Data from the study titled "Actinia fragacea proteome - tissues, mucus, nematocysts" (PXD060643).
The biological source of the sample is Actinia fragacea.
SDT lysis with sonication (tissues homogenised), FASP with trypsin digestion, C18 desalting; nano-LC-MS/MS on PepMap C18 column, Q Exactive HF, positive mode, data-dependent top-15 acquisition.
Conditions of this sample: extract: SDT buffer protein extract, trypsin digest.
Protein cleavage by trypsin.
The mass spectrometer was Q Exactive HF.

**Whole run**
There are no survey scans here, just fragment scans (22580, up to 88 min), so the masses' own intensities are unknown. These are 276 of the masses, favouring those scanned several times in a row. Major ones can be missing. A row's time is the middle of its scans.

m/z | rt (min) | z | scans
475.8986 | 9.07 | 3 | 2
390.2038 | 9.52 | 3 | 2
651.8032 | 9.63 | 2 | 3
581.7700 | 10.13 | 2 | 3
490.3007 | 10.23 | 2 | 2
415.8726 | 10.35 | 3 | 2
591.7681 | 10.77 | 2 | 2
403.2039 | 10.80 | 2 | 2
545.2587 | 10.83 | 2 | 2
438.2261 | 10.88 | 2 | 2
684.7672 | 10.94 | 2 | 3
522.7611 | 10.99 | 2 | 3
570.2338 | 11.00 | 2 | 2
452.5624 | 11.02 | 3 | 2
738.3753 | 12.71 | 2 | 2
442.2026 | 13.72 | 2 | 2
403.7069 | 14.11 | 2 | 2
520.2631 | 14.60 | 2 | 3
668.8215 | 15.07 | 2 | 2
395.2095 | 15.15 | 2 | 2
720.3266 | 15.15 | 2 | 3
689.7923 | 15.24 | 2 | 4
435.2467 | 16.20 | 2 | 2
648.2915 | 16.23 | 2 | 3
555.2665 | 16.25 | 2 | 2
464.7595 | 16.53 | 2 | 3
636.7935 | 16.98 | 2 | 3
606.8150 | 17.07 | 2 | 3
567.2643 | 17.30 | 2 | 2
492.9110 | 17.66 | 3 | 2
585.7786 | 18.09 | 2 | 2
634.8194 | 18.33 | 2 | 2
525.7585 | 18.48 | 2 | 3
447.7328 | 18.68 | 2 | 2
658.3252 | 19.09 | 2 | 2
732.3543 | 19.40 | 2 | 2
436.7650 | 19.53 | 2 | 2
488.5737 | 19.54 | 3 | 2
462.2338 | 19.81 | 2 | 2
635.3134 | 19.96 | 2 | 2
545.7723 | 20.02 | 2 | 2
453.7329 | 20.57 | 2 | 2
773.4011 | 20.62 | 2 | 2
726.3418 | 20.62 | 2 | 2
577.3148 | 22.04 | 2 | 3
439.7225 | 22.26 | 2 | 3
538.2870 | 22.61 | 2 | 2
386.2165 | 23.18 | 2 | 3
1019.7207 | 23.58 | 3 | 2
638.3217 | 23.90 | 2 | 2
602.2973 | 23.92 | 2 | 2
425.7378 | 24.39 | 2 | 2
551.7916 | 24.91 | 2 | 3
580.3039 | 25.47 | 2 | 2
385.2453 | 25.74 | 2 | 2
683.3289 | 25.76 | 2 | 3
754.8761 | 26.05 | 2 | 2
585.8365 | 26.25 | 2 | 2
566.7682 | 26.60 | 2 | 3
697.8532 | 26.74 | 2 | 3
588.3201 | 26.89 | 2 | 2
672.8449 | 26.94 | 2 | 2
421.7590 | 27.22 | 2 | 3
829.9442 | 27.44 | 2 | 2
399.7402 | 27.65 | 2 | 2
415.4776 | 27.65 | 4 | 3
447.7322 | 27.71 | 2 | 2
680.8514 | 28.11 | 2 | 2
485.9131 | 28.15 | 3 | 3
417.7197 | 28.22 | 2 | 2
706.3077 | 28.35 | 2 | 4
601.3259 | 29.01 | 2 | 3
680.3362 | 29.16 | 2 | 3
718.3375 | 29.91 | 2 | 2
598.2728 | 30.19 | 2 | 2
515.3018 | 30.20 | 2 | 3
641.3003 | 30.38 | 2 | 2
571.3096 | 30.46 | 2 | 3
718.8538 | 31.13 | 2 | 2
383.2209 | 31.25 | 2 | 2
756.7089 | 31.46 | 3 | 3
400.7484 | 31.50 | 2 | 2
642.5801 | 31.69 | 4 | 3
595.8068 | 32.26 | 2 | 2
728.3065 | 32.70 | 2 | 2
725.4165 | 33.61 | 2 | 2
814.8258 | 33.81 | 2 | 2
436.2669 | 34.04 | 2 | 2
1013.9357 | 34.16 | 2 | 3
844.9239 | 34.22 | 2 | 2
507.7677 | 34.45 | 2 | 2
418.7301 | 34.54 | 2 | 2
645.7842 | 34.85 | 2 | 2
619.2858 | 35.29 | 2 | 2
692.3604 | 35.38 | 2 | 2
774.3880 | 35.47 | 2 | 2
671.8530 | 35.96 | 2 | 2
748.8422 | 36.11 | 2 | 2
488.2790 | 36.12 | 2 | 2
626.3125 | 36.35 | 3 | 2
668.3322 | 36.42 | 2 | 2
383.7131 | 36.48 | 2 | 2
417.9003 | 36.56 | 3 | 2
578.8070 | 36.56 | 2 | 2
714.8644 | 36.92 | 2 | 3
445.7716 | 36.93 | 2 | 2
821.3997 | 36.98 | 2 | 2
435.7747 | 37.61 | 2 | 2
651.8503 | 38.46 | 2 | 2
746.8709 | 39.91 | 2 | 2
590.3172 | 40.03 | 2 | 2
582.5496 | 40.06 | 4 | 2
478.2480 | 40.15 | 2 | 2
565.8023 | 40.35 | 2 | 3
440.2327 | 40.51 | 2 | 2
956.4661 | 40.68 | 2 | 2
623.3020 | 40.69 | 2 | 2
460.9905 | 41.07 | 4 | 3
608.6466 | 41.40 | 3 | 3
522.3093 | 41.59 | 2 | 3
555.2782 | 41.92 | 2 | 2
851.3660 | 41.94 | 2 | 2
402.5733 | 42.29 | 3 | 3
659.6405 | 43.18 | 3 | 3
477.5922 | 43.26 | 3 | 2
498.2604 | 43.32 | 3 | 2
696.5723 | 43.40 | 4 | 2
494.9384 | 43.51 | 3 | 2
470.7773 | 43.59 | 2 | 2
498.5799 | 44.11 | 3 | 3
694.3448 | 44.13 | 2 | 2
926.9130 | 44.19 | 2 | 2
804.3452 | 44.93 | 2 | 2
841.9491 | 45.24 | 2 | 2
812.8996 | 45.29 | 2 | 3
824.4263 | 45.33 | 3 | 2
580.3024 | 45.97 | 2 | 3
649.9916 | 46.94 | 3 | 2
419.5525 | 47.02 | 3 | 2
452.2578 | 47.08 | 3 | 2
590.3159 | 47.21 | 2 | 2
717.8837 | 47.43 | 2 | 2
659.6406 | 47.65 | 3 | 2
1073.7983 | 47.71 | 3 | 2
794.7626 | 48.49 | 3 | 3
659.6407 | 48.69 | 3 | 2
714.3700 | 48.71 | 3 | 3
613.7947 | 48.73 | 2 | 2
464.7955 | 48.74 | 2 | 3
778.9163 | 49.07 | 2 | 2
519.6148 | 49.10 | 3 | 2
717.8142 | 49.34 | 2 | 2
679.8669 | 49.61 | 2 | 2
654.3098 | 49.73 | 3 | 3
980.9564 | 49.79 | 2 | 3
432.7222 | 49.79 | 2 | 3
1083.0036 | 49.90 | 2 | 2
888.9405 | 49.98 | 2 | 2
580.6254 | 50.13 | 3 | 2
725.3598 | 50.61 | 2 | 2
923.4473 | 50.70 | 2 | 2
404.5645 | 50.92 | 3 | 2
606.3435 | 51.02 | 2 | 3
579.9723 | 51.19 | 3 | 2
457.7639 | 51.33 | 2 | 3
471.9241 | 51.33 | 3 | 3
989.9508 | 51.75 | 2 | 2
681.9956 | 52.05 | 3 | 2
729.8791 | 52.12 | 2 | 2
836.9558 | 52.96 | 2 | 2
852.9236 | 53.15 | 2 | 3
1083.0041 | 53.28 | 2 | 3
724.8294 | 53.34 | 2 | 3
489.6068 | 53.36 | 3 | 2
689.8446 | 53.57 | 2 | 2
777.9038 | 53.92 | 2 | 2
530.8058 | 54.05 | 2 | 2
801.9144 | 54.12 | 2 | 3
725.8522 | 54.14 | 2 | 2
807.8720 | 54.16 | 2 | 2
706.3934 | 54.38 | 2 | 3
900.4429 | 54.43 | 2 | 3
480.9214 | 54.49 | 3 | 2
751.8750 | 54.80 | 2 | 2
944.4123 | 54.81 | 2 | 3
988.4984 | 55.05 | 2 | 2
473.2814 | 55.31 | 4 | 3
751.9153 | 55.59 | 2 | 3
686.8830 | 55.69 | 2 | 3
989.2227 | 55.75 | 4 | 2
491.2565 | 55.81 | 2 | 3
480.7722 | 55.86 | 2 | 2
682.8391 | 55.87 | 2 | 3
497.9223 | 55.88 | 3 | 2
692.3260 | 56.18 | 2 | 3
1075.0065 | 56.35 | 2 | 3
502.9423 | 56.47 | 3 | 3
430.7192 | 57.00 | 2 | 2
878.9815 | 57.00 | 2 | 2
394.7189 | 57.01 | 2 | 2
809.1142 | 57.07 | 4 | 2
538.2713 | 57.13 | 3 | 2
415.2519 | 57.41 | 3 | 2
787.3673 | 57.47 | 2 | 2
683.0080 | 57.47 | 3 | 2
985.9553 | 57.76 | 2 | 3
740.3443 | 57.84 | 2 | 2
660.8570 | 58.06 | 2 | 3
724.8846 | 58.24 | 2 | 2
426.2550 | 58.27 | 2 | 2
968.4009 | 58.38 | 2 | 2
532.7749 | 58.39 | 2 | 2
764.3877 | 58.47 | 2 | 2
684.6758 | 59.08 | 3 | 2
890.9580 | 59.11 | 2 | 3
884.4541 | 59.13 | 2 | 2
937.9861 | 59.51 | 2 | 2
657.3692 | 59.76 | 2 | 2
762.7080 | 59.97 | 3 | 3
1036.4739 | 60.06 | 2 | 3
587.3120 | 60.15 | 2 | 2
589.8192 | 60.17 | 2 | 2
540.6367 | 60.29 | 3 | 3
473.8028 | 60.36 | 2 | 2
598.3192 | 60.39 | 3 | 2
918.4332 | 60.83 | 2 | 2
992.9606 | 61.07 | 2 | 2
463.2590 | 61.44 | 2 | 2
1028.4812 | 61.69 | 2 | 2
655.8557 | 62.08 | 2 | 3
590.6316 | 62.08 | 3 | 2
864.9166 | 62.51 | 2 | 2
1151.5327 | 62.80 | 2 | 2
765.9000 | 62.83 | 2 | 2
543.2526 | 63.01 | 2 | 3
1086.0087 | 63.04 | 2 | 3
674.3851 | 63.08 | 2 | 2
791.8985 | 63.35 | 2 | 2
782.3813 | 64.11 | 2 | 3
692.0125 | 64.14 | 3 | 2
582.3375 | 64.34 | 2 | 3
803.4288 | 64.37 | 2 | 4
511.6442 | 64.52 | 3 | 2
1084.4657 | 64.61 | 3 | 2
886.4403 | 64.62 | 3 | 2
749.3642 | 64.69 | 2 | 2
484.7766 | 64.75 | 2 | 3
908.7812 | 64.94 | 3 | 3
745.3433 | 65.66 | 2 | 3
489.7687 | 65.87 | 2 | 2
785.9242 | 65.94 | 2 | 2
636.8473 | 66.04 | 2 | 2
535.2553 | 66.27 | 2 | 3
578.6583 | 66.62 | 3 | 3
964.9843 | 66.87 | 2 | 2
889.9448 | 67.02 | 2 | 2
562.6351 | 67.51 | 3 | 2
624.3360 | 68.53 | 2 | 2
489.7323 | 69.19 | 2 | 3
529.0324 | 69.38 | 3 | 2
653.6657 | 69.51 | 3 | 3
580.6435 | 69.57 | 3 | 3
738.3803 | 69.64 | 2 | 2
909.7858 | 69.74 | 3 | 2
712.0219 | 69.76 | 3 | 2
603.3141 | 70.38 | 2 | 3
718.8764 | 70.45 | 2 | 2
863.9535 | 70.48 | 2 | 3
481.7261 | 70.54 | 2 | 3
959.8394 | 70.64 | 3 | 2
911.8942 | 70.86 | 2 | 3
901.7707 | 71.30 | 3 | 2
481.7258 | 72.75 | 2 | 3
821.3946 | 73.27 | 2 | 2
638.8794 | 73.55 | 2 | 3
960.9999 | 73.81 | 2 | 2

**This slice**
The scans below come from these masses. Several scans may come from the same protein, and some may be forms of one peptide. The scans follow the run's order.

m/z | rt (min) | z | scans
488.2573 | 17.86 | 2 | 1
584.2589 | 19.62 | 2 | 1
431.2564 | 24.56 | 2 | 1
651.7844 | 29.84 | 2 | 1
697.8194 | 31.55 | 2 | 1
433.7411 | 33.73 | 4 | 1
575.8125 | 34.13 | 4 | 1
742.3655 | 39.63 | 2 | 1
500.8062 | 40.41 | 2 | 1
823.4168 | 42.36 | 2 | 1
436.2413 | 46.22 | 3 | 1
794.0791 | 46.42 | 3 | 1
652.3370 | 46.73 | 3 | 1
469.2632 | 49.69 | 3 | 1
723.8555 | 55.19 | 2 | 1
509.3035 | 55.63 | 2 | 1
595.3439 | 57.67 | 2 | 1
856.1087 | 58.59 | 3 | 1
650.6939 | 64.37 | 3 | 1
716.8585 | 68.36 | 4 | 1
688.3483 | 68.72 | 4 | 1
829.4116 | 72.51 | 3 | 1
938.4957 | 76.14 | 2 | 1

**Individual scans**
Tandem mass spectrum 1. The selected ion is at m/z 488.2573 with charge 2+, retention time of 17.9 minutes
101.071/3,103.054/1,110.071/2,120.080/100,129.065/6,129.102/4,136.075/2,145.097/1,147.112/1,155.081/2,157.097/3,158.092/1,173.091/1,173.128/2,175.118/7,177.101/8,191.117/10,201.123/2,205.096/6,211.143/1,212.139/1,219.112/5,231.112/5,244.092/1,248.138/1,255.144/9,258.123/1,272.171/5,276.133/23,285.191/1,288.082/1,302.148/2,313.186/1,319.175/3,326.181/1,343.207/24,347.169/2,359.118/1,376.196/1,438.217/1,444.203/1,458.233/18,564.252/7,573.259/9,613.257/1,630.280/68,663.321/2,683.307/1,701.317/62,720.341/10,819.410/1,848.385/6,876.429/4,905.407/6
Identified fragments: 175.118 (y1) | 564.252 (y5) | 663.321 (y6) | 720.341 (y7) | 819.410 (y8) | 876.429 (y9) | 157.097 (b2) | 313.186 (b4) | 158.092 (y1-NH3) | 129.102 (a2) | 285.191 (a4)
Assignment: VGVGVGC(cam)ATR
P(correct): 90%
Could also be: none

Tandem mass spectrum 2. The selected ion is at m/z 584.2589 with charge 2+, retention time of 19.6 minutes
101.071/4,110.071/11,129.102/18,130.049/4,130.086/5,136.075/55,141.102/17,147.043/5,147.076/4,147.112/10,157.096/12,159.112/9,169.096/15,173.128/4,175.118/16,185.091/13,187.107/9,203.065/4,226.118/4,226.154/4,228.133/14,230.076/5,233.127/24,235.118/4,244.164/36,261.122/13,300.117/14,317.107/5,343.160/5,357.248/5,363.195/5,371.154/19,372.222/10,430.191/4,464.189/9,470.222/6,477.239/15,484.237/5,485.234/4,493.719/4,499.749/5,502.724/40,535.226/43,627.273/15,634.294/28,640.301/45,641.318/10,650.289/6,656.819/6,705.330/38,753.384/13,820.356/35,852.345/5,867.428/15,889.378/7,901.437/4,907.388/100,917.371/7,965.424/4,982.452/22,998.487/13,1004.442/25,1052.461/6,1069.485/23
Identified fragments: 175.118 (y1) | 464.189 (y3) | 535.226 (y4) | 634.294 (y5) | 705.330 (y6) | 820.356 (y7) | 907.388 (y8) | 1004.442 (y9) | 502.724 (y9++) | 261.122 (b2) | 889.378 (y8-H2O) | 493.719 (y9-H2O++) | 233.127 (a2) | 157.096 (internal PS-CO) | 185.091 (internal PS) | 203.065 (internal SD) | 300.117 (internal PSD) | 371.154 (internal PSDA) | 470.222 (internal PSDAV) | 136.075 (immonium Y)
Assignment: YPSDAVAC(cam)ER
P(correct): 99%
Could also be: none

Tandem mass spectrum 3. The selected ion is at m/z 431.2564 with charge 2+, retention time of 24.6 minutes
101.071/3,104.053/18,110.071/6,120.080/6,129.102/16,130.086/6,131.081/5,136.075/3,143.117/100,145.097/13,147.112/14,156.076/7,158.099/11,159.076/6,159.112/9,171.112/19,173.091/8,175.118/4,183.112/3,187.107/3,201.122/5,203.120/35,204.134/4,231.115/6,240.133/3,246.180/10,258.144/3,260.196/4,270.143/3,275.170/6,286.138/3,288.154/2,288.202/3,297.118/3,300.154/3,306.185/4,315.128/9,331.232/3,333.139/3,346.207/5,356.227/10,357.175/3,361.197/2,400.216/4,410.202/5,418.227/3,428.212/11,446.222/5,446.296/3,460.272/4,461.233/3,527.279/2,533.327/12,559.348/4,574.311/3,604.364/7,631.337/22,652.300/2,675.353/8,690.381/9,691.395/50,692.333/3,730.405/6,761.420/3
Identified fragments: 147.112 (y1) | 246.180 (y2) | 446.296 (y4) | 533.327 (y5) | 604.364 (y6) | 691.395 (y7) | 171.112 (b2) | 258.144 (b3) | 129.102 (y1-H2O) | 130.086 (y1-NH3) | 240.133 (b3-H2O) | 143.117 (a2) | 131.081 (internal SA-CO) | 159.076 (internal SA) | 183.112 (internal IS-H2O) | 201.122 (internal IS) | 270.143 (internal SSI-H2O) | 288.154 (internal SSI) | 333.139 (internal SASS)
Assignment: GISASSIVK
P(correct): 99%
Could also be: none

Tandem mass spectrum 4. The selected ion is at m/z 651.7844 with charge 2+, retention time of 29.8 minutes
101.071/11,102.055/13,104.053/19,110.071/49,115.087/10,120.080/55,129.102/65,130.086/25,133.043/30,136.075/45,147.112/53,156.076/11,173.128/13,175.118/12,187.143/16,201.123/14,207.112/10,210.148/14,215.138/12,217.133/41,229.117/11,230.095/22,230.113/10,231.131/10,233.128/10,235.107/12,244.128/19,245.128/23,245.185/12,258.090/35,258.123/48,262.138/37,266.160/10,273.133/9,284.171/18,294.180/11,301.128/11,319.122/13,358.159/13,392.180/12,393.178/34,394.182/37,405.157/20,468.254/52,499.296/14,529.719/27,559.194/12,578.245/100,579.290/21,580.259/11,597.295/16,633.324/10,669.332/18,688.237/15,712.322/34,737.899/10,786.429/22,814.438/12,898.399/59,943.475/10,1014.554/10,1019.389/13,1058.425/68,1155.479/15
Identified fragments: 147.112 (y1) | 284.171 (y2) | 468.254 (y4) | 597.295 (y5) | 712.322 (y6) | 898.399 (y7) | 1058.425 (y8) | 529.719 (y8++) | 1155.479 (y9) | 578.245 (y9++) | 245.128 (b2) | 405.157 (b3) | 1019.389 (b8) | 129.102 (y1-H2O) | 130.086 (y1-NH3) | 266.160 (y2-H2O) | 579.290 (y5-H2O) | 217.133 (a2) | 230.095 (internal PC(cam)-CO) | 258.090 (internal PC(cam)) | 559.194 (internal PC(cam)WD) | 688.237 (internal PC(cam)WDE) | 102.055 (immonium E) | 110.071 (immonium H) | 120.080 (immonium F) | 133.043 (immonium C(cam))
Assignment: FPC(cam)WDEPSHK
P(correct): 99%
Could also be: none

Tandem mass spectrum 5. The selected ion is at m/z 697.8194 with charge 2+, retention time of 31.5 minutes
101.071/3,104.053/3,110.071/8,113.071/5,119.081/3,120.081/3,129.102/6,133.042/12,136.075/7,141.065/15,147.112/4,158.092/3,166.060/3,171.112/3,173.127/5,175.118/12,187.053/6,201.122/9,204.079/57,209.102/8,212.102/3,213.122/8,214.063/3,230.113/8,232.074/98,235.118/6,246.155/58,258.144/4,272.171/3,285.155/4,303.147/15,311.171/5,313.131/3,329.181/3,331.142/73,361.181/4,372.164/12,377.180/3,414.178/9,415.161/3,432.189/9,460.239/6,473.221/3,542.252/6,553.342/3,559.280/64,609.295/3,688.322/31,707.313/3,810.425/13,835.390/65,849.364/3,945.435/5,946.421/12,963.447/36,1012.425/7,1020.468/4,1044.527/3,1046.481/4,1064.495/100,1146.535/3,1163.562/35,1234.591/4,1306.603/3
Identified fragments: 175.118 (y1) | 246.155 (y2) | 361.181 (y3) | 559.280 (y5) | 688.322 (y6) | 835.390 (y7) | 963.447 (y8) | 1064.495 (y9) | 1163.562 (y10) | 1234.591 (y11) | 232.074 (b2) | 331.142 (b3) | 432.189 (b4) | 707.313 (b6) | 158.092 (y1-NH3) | 542.252 (y5-NH3) | 945.435 (y8-H2O) | 946.421 (y8-NH3) | 473.221 (y8-H2O++) | 1046.481 (y9-H2O) | 1146.535 (y10-NH3) | 609.295 (y11-NH3++) | 214.063 (b2-H2O) | 313.131 (b3-H2O) | 414.178 (b4-H2O) | 133.042 (a1) | 204.079 (a2) | 303.147 (a3) | 171.112 (internal AV) | 173.127 (internal VT-CO) | 201.122 (internal VT) | 212.102 (internal TQ-H2O) | 230.113 (internal TQ) | 311.171 (internal VTQ-H2O) | 329.181 (internal VTQ) | 377.180 (internal TQF) | 101.071 (immonium Q) | 120.081 (immonium F)
Assignment: C(cam)AVTQFEPTDAR
P(correct): 99%
Could also be: none

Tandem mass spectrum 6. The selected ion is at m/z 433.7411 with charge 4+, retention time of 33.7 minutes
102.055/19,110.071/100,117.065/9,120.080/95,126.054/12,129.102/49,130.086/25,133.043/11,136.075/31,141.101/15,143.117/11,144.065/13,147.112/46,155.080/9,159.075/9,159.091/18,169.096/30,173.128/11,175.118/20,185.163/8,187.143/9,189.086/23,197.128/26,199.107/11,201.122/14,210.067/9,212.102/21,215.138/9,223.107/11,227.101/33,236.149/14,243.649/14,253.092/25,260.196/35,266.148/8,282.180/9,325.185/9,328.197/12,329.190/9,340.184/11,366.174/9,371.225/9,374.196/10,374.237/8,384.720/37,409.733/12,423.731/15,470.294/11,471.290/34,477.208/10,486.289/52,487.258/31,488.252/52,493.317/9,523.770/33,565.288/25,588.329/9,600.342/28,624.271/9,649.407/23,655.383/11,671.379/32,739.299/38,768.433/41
Identified fragments: 147.112 (y1) | 260.196 (y2) | 486.289 (y4) | 243.649 (y4++) | 253.092 (b2) | 366.174 (b3) | 374.196 (b7++) | 423.731 (b8++) | 488.252 (b9++) | 523.770 (b10++) | 129.102 (y1-H2O) | 130.086 (y1-NH3) | 371.225 (y3-H2O) | 565.288 (b11-H2O++) | 325.185 (internal PGAV) | 340.184 (internal PEI) | 102.055 (immonium E) | 110.071 (immonium H)
Assignment: HDLRPGAVEATVPEIK
P(correct): 99%
Could also be: none

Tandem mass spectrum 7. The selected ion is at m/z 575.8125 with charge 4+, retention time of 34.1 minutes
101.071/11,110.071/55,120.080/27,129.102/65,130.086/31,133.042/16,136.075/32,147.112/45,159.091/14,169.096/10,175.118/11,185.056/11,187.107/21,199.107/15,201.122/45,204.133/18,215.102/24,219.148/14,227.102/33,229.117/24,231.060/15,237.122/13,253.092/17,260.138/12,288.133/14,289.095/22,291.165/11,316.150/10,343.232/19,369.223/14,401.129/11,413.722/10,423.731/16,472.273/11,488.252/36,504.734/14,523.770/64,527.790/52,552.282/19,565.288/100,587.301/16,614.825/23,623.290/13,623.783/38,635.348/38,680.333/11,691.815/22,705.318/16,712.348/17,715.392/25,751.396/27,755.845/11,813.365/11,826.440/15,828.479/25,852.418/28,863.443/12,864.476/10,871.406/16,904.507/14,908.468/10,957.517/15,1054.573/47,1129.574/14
Compared with scan 6, the neutral mass is about 568.29 Da heavier. The peaks in common include scan 6's b2, b8++, b9++, b10++ and y1. Shifted by that mass, divided by the ion's charge: that scan's y2 to 828.479 (y7 here), y4 to 1054.573 (y9 here), y4++ to 527.790 (y9++ here).
Identified fragments: 147.112 (y1) | 343.232 (y3) | 472.273 (y4) | 587.301 (y5) | 715.392 (y6) | 828.479 (y7) | 957.517 (y8) | 1054.573 (y9) | 527.790 (y9++) | 253.092 (b2) | 423.731 (b8++) | 488.252 (b9++) | 523.770 (b10++) | 129.102 (y1-H2O) | 130.086 (y1-NH3) | 1129.574 (b11-H2O) | 565.288 (b11-H2O++) | 614.825 (b12-H2O++) | 199.107 (internal PE-CO) | 201.122 (internal TV) | 227.102 (internal PE) | 229.117 (internal DL) | 712.348 (internal PEIKDE) | 110.071 (immonium H)
Assignment: HDLRPGAVEATVPEIKDEPVK
P(correct): 99%
Could also be: none

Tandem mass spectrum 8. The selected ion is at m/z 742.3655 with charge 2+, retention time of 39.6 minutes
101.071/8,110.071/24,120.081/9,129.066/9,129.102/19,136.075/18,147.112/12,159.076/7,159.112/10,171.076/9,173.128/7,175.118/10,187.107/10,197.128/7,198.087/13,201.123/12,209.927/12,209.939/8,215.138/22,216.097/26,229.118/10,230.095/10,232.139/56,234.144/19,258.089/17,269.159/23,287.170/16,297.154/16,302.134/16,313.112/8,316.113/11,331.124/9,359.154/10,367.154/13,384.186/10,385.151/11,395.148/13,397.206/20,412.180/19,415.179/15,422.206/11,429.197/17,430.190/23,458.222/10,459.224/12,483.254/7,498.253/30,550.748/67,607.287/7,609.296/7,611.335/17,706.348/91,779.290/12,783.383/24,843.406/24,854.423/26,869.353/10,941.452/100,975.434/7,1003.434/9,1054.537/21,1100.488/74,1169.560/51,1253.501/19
Identified fragments: 147.112 (y1) | 234.144 (y2) | 397.206 (y3) | 498.253 (y4) | 611.335 (y5) | 783.383 (y7) | 854.423 (y8) | 941.452 (y9) | 1054.537 (y10) | 1169.560 (y11) | 129.066 (b2) | 216.097 (b3) | 430.190 (b5) | 129.102 (y1-H2O) | 198.087 (b3-H2O) | 297.154 (b4-H2O) | 412.180 (b5-H2O) | 101.071 (a2) | 302.134 (internal SVD) | 331.124 (internal SAGD) | 359.154 (internal GSVD) | 136.075 (immonium Y)
Assignment: AGSVDISAGDITYSK
P(correct): 99%
Could also be: none

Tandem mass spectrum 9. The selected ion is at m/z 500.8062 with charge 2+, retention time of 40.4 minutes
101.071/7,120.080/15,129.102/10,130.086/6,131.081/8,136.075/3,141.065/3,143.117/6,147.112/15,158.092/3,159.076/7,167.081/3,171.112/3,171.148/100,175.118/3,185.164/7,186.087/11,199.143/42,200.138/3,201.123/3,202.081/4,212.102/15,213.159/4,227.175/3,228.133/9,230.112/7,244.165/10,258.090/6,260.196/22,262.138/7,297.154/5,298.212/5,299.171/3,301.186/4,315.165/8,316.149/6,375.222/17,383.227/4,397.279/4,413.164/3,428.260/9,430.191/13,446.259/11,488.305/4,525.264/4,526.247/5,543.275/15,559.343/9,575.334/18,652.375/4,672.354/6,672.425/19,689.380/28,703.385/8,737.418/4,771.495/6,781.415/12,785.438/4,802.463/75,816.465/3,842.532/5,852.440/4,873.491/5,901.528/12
Identified fragments: 147.112 (y1) | 260.196 (y2) | 375.222 (y3) | 488.305 (y4) | 575.334 (y5) | 689.380 (y6) | 802.463 (y7) | 901.528 (y8) | 199.143 (b2) | 129.102 (y1-H2O) | 130.086 (y1-NH3) | 672.354 (y6-NH3) | 785.438 (y7-NH3) | 171.148 (a2) | 185.164 (internal VL-CO) | 200.138 (internal LN-CO) | 201.123 (internal SL) | 202.081 (internal NS) | 213.159 (internal VL) | 228.133 (internal LN) | 297.154 (internal LNS-H2O) | 315.165 (internal LNS) | 316.149 (internal SLD) | 430.191 (internal NSLD)
Assignment: VVLNSLDIK
P(correct): 99%
Could also be: none

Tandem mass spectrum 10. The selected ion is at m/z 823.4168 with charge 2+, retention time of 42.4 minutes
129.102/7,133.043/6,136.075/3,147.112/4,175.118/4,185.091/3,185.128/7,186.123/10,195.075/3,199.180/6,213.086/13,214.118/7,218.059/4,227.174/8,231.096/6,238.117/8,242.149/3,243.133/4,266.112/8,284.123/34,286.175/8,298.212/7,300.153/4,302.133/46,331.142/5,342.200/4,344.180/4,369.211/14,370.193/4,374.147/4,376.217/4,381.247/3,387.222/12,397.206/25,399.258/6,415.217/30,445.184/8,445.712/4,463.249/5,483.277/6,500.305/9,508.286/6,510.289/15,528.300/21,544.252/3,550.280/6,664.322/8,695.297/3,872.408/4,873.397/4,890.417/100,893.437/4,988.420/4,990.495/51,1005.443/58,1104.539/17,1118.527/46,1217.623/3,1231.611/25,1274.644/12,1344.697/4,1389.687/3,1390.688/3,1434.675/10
Identified fragments: 147.112 (y1) | 376.217 (y4) | 463.249 (y5) | 550.280 (y6) | 664.322 (y7) | 890.417 (y9) | 445.712 (y9++) | 1005.443 (y10) | 1118.527 (y11) | 1231.611 (y12) | 1344.697 (y13) | 231.096 (b2) | 302.133 (b3) | 415.217 (b4) | 528.300 (b5) | 129.102 (y1-H2O) | 872.408 (y9-H2O) | 873.397 (y9-NH3) | 988.420 (y10-NH3) | 213.086 (b2-H2O) | 284.123 (b3-H2O) | 397.206 (b4-H2O) | 510.289 (b5-H2O) | 387.222 (a4) | 500.305 (a5) | 185.128 (internal AL) | 199.180 (internal LL-CO) | 227.174 (internal LL) | 286.175 (internal TAL) | 298.212 (internal ALL) | 342.200 (internal LID) | 399.258 (internal TALL)
Assignment: ETALLIDPENSSSAAK
P(correct): 99%
Could also be: none

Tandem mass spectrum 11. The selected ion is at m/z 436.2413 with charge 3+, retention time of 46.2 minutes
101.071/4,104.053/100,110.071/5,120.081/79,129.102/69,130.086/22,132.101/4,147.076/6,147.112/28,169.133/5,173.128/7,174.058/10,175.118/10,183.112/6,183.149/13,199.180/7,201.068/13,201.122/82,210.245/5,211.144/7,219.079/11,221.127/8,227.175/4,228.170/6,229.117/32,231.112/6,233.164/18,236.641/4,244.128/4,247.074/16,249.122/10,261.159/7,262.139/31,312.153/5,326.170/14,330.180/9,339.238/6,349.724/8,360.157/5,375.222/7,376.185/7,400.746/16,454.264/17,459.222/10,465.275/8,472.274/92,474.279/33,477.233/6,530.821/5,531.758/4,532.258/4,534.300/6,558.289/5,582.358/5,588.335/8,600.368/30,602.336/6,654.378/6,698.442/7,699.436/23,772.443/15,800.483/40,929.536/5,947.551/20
Identified fragments: 147.112 (y1) | 262.139 (y2) | 375.222 (y3) | 472.274 (y4) | 236.641 (y4++) | 600.368 (y5) | 699.436 (y6) | 800.483 (y7) | 400.746 (y7++) | 947.551 (y8) | 474.279 (y8++) | 530.821 (y9++) | 588.335 (y10++) | 247.074 (b2) | 360.157 (b3) | 129.102 (y1-H2O) | 130.086 (y1-NH3) | 244.128 (y2-H2O) | 454.264 (y4-H2O) | 582.358 (y5-H2O) | 929.536 (y8-H2O) | 465.275 (y8-H2O++) | 219.079 (a2) | 173.128 (internal TV-CO) | 183.112 (internal TV-H2O) | 183.149 (internal PI-CO) | 201.122 (internal TV) | 211.144 (internal PI) | 221.127 (internal FT-CO) | 228.170 (internal VK) | 229.117 (internal DL) | 231.112 (internal FT-H2O) | 233.164 (internal LF-CO) | 249.122 (internal FT) | 261.159 (internal LF) | 326.170 (internal PID) | 339.238 (internal KPI) | 376.185 (internal DLF) | 477.233 (internal DLFT) | 104.053 (immonium M) | 120.081 (immonium F)
Assignment: MDLFTVKPIDK
P(correct): 99%
Could also be: none

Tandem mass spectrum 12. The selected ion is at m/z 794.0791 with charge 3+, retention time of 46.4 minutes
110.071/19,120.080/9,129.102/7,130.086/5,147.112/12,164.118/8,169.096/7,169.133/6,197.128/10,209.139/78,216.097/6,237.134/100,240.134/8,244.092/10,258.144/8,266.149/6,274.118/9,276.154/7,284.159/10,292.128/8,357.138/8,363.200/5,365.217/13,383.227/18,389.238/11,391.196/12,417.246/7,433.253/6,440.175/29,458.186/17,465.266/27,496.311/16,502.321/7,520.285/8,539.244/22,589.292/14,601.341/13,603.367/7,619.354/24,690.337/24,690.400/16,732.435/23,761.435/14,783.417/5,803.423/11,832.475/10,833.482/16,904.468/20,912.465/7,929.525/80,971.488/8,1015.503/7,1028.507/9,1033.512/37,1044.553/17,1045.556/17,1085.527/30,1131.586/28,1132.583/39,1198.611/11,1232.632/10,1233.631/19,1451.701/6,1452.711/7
Identified fragments: 147.112 (y1) | 276.154 (y2) | 389.238 (y3) | 502.321 (y4) | 603.367 (y5) | 690.400 (y6) | 761.435 (y7) | 832.475 (y8) | 929.525 (y9) | 465.266 (y9++) | 1044.553 (y10) | 1131.586 (y11) | 1232.632 (y12) | 237.134 (b2) | 433.253 (b4) | 520.285 (b5) | 619.354 (b6) | 732.435 (b7) | 833.482 (b8) | 417.246 (b8++) | 1451.701 (b14) | 129.102 (y1-H2O) | 130.086 (y1-NH3) | 258.144 (y2-H2O) | 601.341 (b6-H2O) | 209.139 (a2) | 169.096 (internal PA) | 169.133 (internal VP-CO) | 197.128 (internal VP) | 216.097 (internal NT) | 240.134 (internal PAA) | 266.149 (internal PVS-H2O) | 284.159 (internal PVS) | 383.227 (internal VPVS) | 496.311 (internal PVSVI) | 110.071 (immonium H) | 1045.556 (y10 isotope) | 1132.583 (y11 isotope) | 1452.711 (b14 isotope)
Assignment: HVPVSVITSNNTSDPAASTLLEK
P(correct): 90%
Could also be: none

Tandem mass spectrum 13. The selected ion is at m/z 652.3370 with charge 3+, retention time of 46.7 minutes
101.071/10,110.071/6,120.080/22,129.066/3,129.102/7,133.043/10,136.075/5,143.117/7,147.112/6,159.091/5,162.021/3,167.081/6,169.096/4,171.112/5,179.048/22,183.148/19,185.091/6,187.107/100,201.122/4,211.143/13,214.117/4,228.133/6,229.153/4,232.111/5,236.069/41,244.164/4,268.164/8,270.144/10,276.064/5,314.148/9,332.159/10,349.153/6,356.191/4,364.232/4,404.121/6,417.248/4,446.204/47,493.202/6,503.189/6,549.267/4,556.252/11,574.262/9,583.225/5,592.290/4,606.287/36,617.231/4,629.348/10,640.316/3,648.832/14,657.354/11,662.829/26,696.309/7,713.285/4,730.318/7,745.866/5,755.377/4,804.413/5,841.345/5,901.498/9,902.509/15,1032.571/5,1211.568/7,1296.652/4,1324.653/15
Identified fragments: no ion series assigned
Assignment: no confident match

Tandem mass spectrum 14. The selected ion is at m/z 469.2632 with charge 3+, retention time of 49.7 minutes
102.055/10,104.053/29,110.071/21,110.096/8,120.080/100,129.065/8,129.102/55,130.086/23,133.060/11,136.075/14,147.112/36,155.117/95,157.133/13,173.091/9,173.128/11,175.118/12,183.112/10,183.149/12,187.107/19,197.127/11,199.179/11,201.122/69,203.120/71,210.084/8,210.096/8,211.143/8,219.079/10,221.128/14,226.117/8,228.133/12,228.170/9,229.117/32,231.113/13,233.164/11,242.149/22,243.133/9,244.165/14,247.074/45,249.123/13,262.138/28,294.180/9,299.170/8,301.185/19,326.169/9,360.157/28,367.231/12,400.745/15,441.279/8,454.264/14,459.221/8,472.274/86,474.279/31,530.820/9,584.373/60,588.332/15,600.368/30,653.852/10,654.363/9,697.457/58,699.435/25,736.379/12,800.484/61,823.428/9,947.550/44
Against scan 11, this peptide measures about 99.07 Da heavier. Recurring here: that scan's y5, y6, y7, y7++, y8, y8++, y9++ and y10++. Shifted by that mass: scan 11's b3 to 459.221 (b4 here).
Identified fragments: 147.112 (y1) | 262.138 (y2) | 472.274 (y4) | 600.368 (y5) | 699.435 (y6) | 800.484 (y7) | 400.745 (y7++) | 947.550 (y8) | 474.279 (y8++) | 530.820 (y9++) | 588.332 (y10++) | 653.852 (y11++) | 231.113 (b2) | 459.221 (b4) | 129.102 (y1-H2O) | 130.086 (y1-NH3) | 454.264 (y4-H2O) | 203.120 (a2) | 173.128 (internal TV-CO) | 183.112 (internal TV-H2O) | 183.149 (internal PI-CO) | 201.122 (internal TV) | 211.143 (internal PI) | 219.079 (internal MD-CO) | 221.128 (internal FT-CO) | 228.170 (internal VK) | 229.117 (internal DL) | 247.074 (internal MD) | 249.123 (internal FT) | 326.169 (internal PID) | 360.157 (internal MDL) | 104.053 (immonium M) | 120.080 (immonium F)
Assignment: VMDLFTVKPIDK
P(correct): 99%
Could also be: none

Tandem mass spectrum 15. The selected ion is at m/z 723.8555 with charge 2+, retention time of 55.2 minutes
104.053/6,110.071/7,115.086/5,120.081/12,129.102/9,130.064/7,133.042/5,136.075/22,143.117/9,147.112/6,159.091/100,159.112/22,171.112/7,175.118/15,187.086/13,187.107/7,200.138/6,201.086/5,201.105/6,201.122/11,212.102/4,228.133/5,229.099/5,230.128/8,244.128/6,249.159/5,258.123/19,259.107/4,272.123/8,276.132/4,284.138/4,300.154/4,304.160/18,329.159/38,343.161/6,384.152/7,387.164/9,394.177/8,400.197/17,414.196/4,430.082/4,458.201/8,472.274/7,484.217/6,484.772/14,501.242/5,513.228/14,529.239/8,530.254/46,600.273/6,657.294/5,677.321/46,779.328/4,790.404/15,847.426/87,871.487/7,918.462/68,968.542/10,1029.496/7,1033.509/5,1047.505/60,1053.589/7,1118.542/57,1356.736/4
Identified fragments: 175.118 (y1) | 304.160 (y2) | 530.254 (y4) | 677.321 (y5) | 790.404 (y6) | 847.426 (y7) | 918.462 (y8) | 1047.505 (y9) | 1118.542 (y10) | 329.159 (b3) | 400.197 (b4) | 529.239 (b5) | 600.273 (b6) | 657.294 (b7) | 513.228 (y4-NH3) | 1029.496 (y9-H2O) | 115.086 (a2) | 501.242 (a5) | 143.117 (internal GL-CO) | 171.112 (internal GL) | 201.086 (internal AE) | 230.128 (internal AW-CO) | 258.123 (internal AW) | 272.123 (internal AEA) | 387.164 (internal WAE) | 458.201 (internal AWAE) | 120.081 (immonium F) | 159.091 (immonium W)
Assignment: AAWAEAGLFPEER
P(correct): 99%
Could also be: none

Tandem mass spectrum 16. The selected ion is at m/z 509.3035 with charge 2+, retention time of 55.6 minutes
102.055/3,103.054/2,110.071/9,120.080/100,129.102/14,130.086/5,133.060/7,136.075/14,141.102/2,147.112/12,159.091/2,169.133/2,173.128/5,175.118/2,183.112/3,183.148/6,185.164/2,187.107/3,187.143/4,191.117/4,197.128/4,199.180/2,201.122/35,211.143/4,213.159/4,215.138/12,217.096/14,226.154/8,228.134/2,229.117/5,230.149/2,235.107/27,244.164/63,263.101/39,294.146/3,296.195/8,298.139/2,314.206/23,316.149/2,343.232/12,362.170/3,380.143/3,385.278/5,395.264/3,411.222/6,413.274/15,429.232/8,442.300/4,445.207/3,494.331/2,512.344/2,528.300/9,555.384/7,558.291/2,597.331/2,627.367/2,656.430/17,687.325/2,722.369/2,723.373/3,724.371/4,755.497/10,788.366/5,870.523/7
Identified fragments: 147.112 (y1) | 244.164 (y2) | 343.232 (y3) | 442.300 (y4) | 555.384 (y5) | 656.430 (y6) | 755.497 (y7) | 870.523 (y8) | 263.101 (b2) | 362.170 (b3) | 129.102 (y1-H2O) | 130.086 (y1-NH3) | 226.154 (y2-H2O) | 445.207 (b4-H2O) | 558.291 (b5-H2O) | 235.107 (a2) | 169.133 (internal VP-CO) | 173.128 (internal VT-CO) | 183.112 (internal VT-H2O) | 185.164 (internal LV-CO) | 187.143 (internal TL-CO) | 197.128 (internal VP) | 201.122 (internal VT) | 213.159 (internal LV) | 215.138 (internal TL) | 296.195 (internal VVP) | 298.139 (internal DVT-H2O) | 314.206 (internal VTL) | 316.149 (internal DVT) | 413.274 (internal VTLV) | 429.232 (internal DVTL) | 120.080 (immonium F)
Assignment: FDVTLVVPK
P(correct): 99%
Could also be: none

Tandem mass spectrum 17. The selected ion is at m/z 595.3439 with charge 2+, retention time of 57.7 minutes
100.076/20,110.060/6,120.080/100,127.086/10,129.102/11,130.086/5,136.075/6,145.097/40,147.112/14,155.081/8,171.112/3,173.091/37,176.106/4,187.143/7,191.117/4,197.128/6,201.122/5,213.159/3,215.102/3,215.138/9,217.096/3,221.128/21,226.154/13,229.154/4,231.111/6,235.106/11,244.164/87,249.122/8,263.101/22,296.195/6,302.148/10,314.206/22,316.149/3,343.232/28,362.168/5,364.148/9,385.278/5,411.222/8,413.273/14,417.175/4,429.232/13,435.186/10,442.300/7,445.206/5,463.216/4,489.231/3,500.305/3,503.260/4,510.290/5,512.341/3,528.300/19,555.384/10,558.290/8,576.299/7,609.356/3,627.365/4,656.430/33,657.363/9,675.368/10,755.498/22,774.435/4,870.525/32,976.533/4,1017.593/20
Compared with scan 16, the neutral mass is about 172.08 Da heavier. The peaks in common include that scan's y1, y2, y3, y4, y5, y6, y7 and y8. Moved by the same mass: that scan's b2 to 435.186 (b4 here).
Identified fragments: 147.112 (y1) | 244.164 (y2) | 343.232 (y3) | 442.300 (y4) | 555.384 (y5) | 656.430 (y6) | 755.498 (y7) | 870.525 (y8) | 1017.593 (y9) | 173.091 (b2) | 435.186 (b4) | 129.102 (y1-H2O) | 130.086 (y1-NH3) | 226.154 (y2-H2O) | 155.081 (b2-H2O) | 302.148 (b3-H2O) | 417.175 (b4-H2O) | 145.097 (a2) | 187.143 (internal TL-CO) | 197.128 (internal VP) | 201.122 (internal VT) | 213.159 (internal LV) | 215.102 (internal DV) | 215.138 (internal TL) | 221.128 (internal TF-CO) | 231.111 (internal TF-H2O) | 235.106 (internal FD-CO) | 249.122 (internal TF) | 263.101 (internal FD) | 296.195 (internal VVP) | 314.206 (internal VTL) | 316.149 (internal DVT) | 362.168 (internal FDV) | 364.148 (internal TFD) | 413.273 (internal VTLV) | 429.232 (internal DVTL) | 463.216 (internal TFDV) | 120.080 (immonium F)
Assignment: ATFDVTLVVPK
P(correct): 99%
Could also be: none

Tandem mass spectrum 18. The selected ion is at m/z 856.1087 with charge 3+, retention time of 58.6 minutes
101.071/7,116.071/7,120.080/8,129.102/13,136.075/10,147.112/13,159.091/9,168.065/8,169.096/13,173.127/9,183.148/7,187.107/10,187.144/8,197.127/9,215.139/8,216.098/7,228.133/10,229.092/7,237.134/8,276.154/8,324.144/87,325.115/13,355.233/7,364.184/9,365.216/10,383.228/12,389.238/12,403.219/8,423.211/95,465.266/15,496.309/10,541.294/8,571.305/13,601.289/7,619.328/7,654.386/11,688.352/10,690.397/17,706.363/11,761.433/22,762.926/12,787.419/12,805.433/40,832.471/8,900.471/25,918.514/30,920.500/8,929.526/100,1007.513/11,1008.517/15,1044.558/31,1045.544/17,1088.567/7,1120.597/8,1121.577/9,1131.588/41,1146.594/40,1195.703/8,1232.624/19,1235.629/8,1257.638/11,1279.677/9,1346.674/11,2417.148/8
Against scan 12, the neutral mass is about 186.09 Da heavier. Recurring here: that scan's y6, y7, y8, y9, y9++, y10, y11 and y12. Shifted by that mass: that scan's b2 to 423.211 (b3 here), b4 to 619.328 (b5 here), b5 to 706.363 (b6 here), b6 to 805.433 (b7 here), b7 to 918.514 (b8 here).
Identified fragments: 147.112 (y1) | 276.154 (y2) | 389.238 (y3) | 690.397 (y6) | 761.433 (y7) | 832.471 (y8) | 929.526 (y9) | 465.266 (y9++) | 1044.558 (y10) | 1131.588 (y11) | 1232.624 (y12) | 1346.674 (y13) | 324.144 (b2) | 423.211 (b3) | 619.328 (b5) | 706.363 (b6) | 805.433 (b7) | 403.219 (b7++) | 918.514 (b8) | 129.102 (y1-H2O) | 688.352 (b6-H2O) | 787.419 (b7-H2O) | 169.096 (internal PA) | 187.107 (internal VS) | 187.144 (internal IT-CO) | 197.127 (internal VP) | 215.139 (internal IT) | 216.098 (internal NT) | 229.092 (internal NN) | 237.134 (internal HV) | 383.228 (internal VPVS) | 496.309 (internal PVSVI) | 541.294 (internal PAASTL) | 159.091 (immonium W)
Assignment: WHVPVSVITSNNTSDPAASTLLEK
P(correct): 99%
Could also be: none

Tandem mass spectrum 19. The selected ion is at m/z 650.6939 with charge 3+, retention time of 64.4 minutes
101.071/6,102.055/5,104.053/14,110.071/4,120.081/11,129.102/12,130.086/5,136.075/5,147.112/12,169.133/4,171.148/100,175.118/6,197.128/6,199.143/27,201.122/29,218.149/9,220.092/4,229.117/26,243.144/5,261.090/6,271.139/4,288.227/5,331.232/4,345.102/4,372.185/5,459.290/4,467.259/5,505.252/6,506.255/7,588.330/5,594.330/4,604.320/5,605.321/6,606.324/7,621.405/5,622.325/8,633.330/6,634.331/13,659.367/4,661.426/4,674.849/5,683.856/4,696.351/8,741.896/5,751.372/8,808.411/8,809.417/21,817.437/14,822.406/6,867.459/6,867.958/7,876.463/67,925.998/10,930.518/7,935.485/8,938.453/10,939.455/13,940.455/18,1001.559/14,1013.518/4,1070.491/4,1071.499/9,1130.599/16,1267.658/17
Identified fragments: 147.112 (y1) | 218.149 (y2) | 331.232 (y3) | 459.290 (y4) | 588.330 (y5) | 659.367 (y6) | 817.437 (y8) | 930.518 (y9) | 1001.559 (y10) | 1130.599 (y11) | 1267.658 (y12) | 634.331 (y12++) | 876.463 (y18++) | 925.998 (y19++) | 199.143 (b2) | 129.102 (y1-H2O) | 130.086 (y1-NH3) | 201.122 (y2-NH3) | 867.459 (y18-H2O++) | 867.958 (y18-NH3++) | 171.148 (a2) | 271.139 (internal VGGG) | 101.071 (immonium Q) | 102.055 (immonium E) | 110.071 (immonium H)
Assignment: VVGGGVTLHEALSAAEQLAK
P(correct): 99%
Could also be: none

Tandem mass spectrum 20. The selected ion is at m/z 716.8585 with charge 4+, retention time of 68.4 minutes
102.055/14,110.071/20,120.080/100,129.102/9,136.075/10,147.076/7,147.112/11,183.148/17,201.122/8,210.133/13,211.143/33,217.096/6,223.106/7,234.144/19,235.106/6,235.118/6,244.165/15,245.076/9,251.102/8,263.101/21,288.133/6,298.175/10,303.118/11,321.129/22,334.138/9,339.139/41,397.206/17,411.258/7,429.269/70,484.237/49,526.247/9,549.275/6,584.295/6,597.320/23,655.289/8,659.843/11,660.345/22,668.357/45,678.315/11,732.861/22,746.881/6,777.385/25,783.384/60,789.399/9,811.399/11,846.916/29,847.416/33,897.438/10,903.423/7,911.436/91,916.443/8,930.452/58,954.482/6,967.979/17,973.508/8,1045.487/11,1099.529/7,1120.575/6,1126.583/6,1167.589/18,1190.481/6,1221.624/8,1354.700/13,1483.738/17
Identified fragments: 147.112 (y1) | 234.144 (y2) | 397.206 (y3) | 484.237 (y4) | 597.320 (y5) | 668.357 (y6) | 783.384 (y7) | 930.452 (y8) | 339.139 (b3) | 549.275 (b5) | 678.315 (b6) | 777.385 (b7) | 973.508 (b9) | 1167.589 (b11) | 584.295 (b11++) | 732.861 (b14++) | 789.399 (b15++) | 846.916 (b16++) | 911.436 (b17++) | 967.979 (b18++) | 129.102 (y1-H2O) | 321.129 (b3-H2O) | 183.148 (internal PI-CO) | 201.122 (internal IS) | 211.143 (internal PI) | 223.106 (internal SY-CO) | 235.106 (internal FD-CO) | 235.118 (internal HP) | 245.076 (internal DE) | 251.102 (internal SY) | 263.101 (internal FD) | 334.138 (internal FDA) | 526.247 (internal PAEID) | 655.289 (internal PAEIDE) | 102.055 (immonium E) | 110.071 (immonium H) | 120.080 (immonium F) | 136.075 (immonium Y) | 847.416 (b16++ isotope)
Assignment: NSHPIEVPVGHPAEIDEIFDAISYSK
P(correct): 99%
Could also be: none

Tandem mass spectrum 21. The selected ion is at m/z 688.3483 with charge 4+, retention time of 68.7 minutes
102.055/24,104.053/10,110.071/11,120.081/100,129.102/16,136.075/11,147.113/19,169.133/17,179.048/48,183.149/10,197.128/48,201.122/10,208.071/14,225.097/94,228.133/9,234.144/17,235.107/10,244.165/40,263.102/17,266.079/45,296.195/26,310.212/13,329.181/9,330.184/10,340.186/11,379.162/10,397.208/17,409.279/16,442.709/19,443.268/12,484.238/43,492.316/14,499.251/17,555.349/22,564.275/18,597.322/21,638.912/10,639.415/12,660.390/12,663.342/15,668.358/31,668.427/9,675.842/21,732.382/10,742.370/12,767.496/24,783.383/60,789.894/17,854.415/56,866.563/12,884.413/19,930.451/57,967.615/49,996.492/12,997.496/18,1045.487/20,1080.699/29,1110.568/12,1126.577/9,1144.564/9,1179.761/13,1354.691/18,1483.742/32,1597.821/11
Relative to scan 20, the neutral mass is about 114.04 Da lighter. The peaks in common include that scan's y1, y2, y3, y4, y5, y6, y7 and y8. Moved by the same mass, divided by the ion's charge: that scan's b3 to 225.097 (b2 here), b6 to 564.275 (b5 here), b7 to 663.342 (b6 here), b14++ to 675.842 (b13++ here), b15++ to 732.382 (b14++ here).
Identified fragments: 147.113 (y1) | 234.144 (y2) | 397.208 (y3) | 484.238 (y4) | 597.322 (y5) | 668.358 (y6) | 783.383 (y7) | 930.451 (y8) | 225.097 (b2) | 564.275 (b5) | 663.342 (b6) | 675.842 (b13++) | 732.382 (b14++) | 789.894 (b15++) | 854.415 (b16++) | 129.102 (y1-H2O) | 169.133 (internal VP-CO) | 197.128 (internal VP) | 201.122 (internal IS) | 235.107 (internal FD-CO) | 263.102 (internal FD) | 296.195 (internal VPV) | 340.186 (internal PIE) | 102.055 (immonium E) | 110.071 (immonium H) | 120.081 (immonium F) | 136.075 (immonium Y)
Assignment: SHPIEVPVGHPAEIDEIFDAISYSK
P(correct): 99%
Could also be: none

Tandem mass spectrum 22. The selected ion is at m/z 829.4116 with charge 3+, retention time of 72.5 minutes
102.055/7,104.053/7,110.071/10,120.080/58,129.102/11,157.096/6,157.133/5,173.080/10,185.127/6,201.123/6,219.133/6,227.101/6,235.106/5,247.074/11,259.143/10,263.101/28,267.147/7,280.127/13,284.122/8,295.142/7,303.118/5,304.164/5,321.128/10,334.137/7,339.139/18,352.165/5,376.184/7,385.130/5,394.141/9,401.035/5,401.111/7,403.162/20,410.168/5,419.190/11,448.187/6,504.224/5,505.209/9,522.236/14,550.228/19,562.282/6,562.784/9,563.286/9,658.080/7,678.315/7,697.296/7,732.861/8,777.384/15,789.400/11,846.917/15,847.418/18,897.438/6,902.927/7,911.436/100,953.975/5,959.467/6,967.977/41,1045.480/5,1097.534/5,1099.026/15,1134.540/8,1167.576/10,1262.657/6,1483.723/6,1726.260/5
Relative to scan 20, the neutral mass is about 378.19 Da lighter. The peaks in common include that scan's b6, b7, b11, b14++, b15++, b16++, b17++ and b18++. Shifted by that mass: that scan's y5 to 219.133 (y2 here).
Identified fragments: 219.133 (y2) | 339.139 (b3) | 678.315 (b6) | 777.384 (b7) | 1167.576 (b11) | 732.861 (b14++) | 789.400 (b15++) | 846.917 (b16++) | 911.436 (b17++) | 967.977 (b18++) | 1099.026 (b20++) | 1134.540 (b21++) | 201.123 (y2-H2O) | 321.128 (b3-H2O) | 902.927 (b17-NH3++) | 959.467 (b18-NH3++) | 129.102 (internal VG-CO) | 157.096 (internal VG) | 157.133 (internal AI-CO) | 185.127 (internal AI) | 235.106 (internal FD-CO) | 263.101 (internal FD) | 334.137 (internal FDA) | 376.184 (internal IFD) | 102.055 (immonium E) | 110.071 (immonium H) | 120.080 (immonium F) | 847.418 (b16++ isotope)
Assignment: NSHPIEVPVGHPAEIDEIFDAIS
P(correct): 99%
Could also be: none

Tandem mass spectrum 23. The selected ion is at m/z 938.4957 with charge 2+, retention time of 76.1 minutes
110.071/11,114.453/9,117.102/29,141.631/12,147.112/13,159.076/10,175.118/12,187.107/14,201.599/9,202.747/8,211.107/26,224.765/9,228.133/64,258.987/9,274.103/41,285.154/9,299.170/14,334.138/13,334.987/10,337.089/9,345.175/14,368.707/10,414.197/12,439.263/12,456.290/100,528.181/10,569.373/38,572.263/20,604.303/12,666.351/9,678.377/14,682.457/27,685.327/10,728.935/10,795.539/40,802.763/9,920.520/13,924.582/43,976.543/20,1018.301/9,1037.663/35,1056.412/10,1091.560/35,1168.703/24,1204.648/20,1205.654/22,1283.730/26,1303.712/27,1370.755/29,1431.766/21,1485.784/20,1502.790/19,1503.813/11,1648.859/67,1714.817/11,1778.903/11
Identified fragments: 175.118 (y1) | 456.290 (y4) | 569.373 (y5) | 682.457 (y6) | 795.539 (y7) | 924.582 (y8) | 1037.663 (y9) | 1168.703 (y10) | 1283.730 (y11) | 1370.755 (y12) | 1485.784 (y13) | 1648.859 (y14) | 228.133 (b2) | 439.263 (y4-NH3) | 211.107 (b2-NH3)
Assignment: VQYDSDMLELLLPAIR
P(correct): 99%
Could also be: none

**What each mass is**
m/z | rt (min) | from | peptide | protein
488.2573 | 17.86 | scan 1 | VGVGVGC(cam)ATR | transketolase (A0A6P8IW28)
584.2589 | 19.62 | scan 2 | YPSDAVAC(cam)ER | transketolase (A0A6P8IW28)
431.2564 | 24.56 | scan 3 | GISASSIVK | transketolase (A0A6P8IW28)
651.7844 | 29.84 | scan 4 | FPC(cam)WDEPSHK | Aminopeptidase (A0A6P8J852)
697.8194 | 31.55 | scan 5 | C(cam)AVTQFEPTDAR | Aminopeptidase (A0A6P8J852)
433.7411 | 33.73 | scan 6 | HDLRPGAVEATVPEIK | transketolase (A0A6P8IW28)
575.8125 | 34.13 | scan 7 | HDLRPGAVEATVPEIKDEPVK | transketolase (A0A6P8IW28)
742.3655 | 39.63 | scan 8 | AGSVDISAGDITYSK | Aminopeptidase (A0A6P8J852)
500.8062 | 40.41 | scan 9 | VVLNSLDIK | Aminopeptidase (A0A6P8J852)
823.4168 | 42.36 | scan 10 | ETALLIDPENSSSAAK | Aminopeptidase (A0A6P8J852)
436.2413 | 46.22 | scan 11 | MDLFTVKPIDK | transketolase (A0A6P8IW28)
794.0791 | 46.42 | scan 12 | HVPVSVITSNNTSDPAASTLLEK | Aminopeptidase (A0A6P8J852)
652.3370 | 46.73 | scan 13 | no label | -
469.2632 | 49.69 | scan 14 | VMDLFTVKPIDK | transketolase (A0A6P8IW28)
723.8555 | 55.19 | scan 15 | AAWAEAGLFPEER | transketolase (A0A6P8IW28)
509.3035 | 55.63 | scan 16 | FDVTLVVPK | Aminopeptidase (A0A6P8J852)
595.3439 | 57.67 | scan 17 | ATFDVTLVVPK | Aminopeptidase (A0A6P8J852)
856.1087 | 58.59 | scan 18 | WHVPVSVITSNNTSDPAASTLLEK | Aminopeptidase (A0A6P8J852)
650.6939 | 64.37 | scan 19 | VVGGGVTLHEALSAAEQLAK | transketolase (A0A6P8IW28)
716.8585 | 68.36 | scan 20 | NSHPIEVPVGHPAEIDEIFDAISYSK | Aminopeptidase (A0A6P8J852)
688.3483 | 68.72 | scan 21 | SHPIEVPVGHPAEIDEIFDAISYSK | Aminopeptidase (A0A6P8J852)
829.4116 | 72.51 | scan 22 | NSHPIEVPVGHPAEIDEIFDAIS | Aminopeptidase (A0A6P8J852)
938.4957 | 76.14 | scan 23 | VQYDSDMLELLLPAIR | Aminopeptidase (A0A6P8J852)

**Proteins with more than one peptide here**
- Scans 1, 2, 3, 6, 7, 11, 14, 15 and 19: 9 peptides of transketolase (LOC116305455, A0A6P8IW28, Actinia tenebrosa). These scans cover residues 84-96, 286-306, 374-383, 451-460, 509-528, 535-546 and 610-618 of its 625 residues.
- Scans 4, 5, 8, 9, 10, 12, 16, 17, 18, 20, 21, 22 and 23: 13 peptides of Aminopeptidase (LOC116307796, A0A6P8J852, Actinia tenebrosa). These scans cover residues 93-101, 109-123, 172-183, 186-206, 326-341, 413-438, 537-560 and 588-603 of its 910 residues.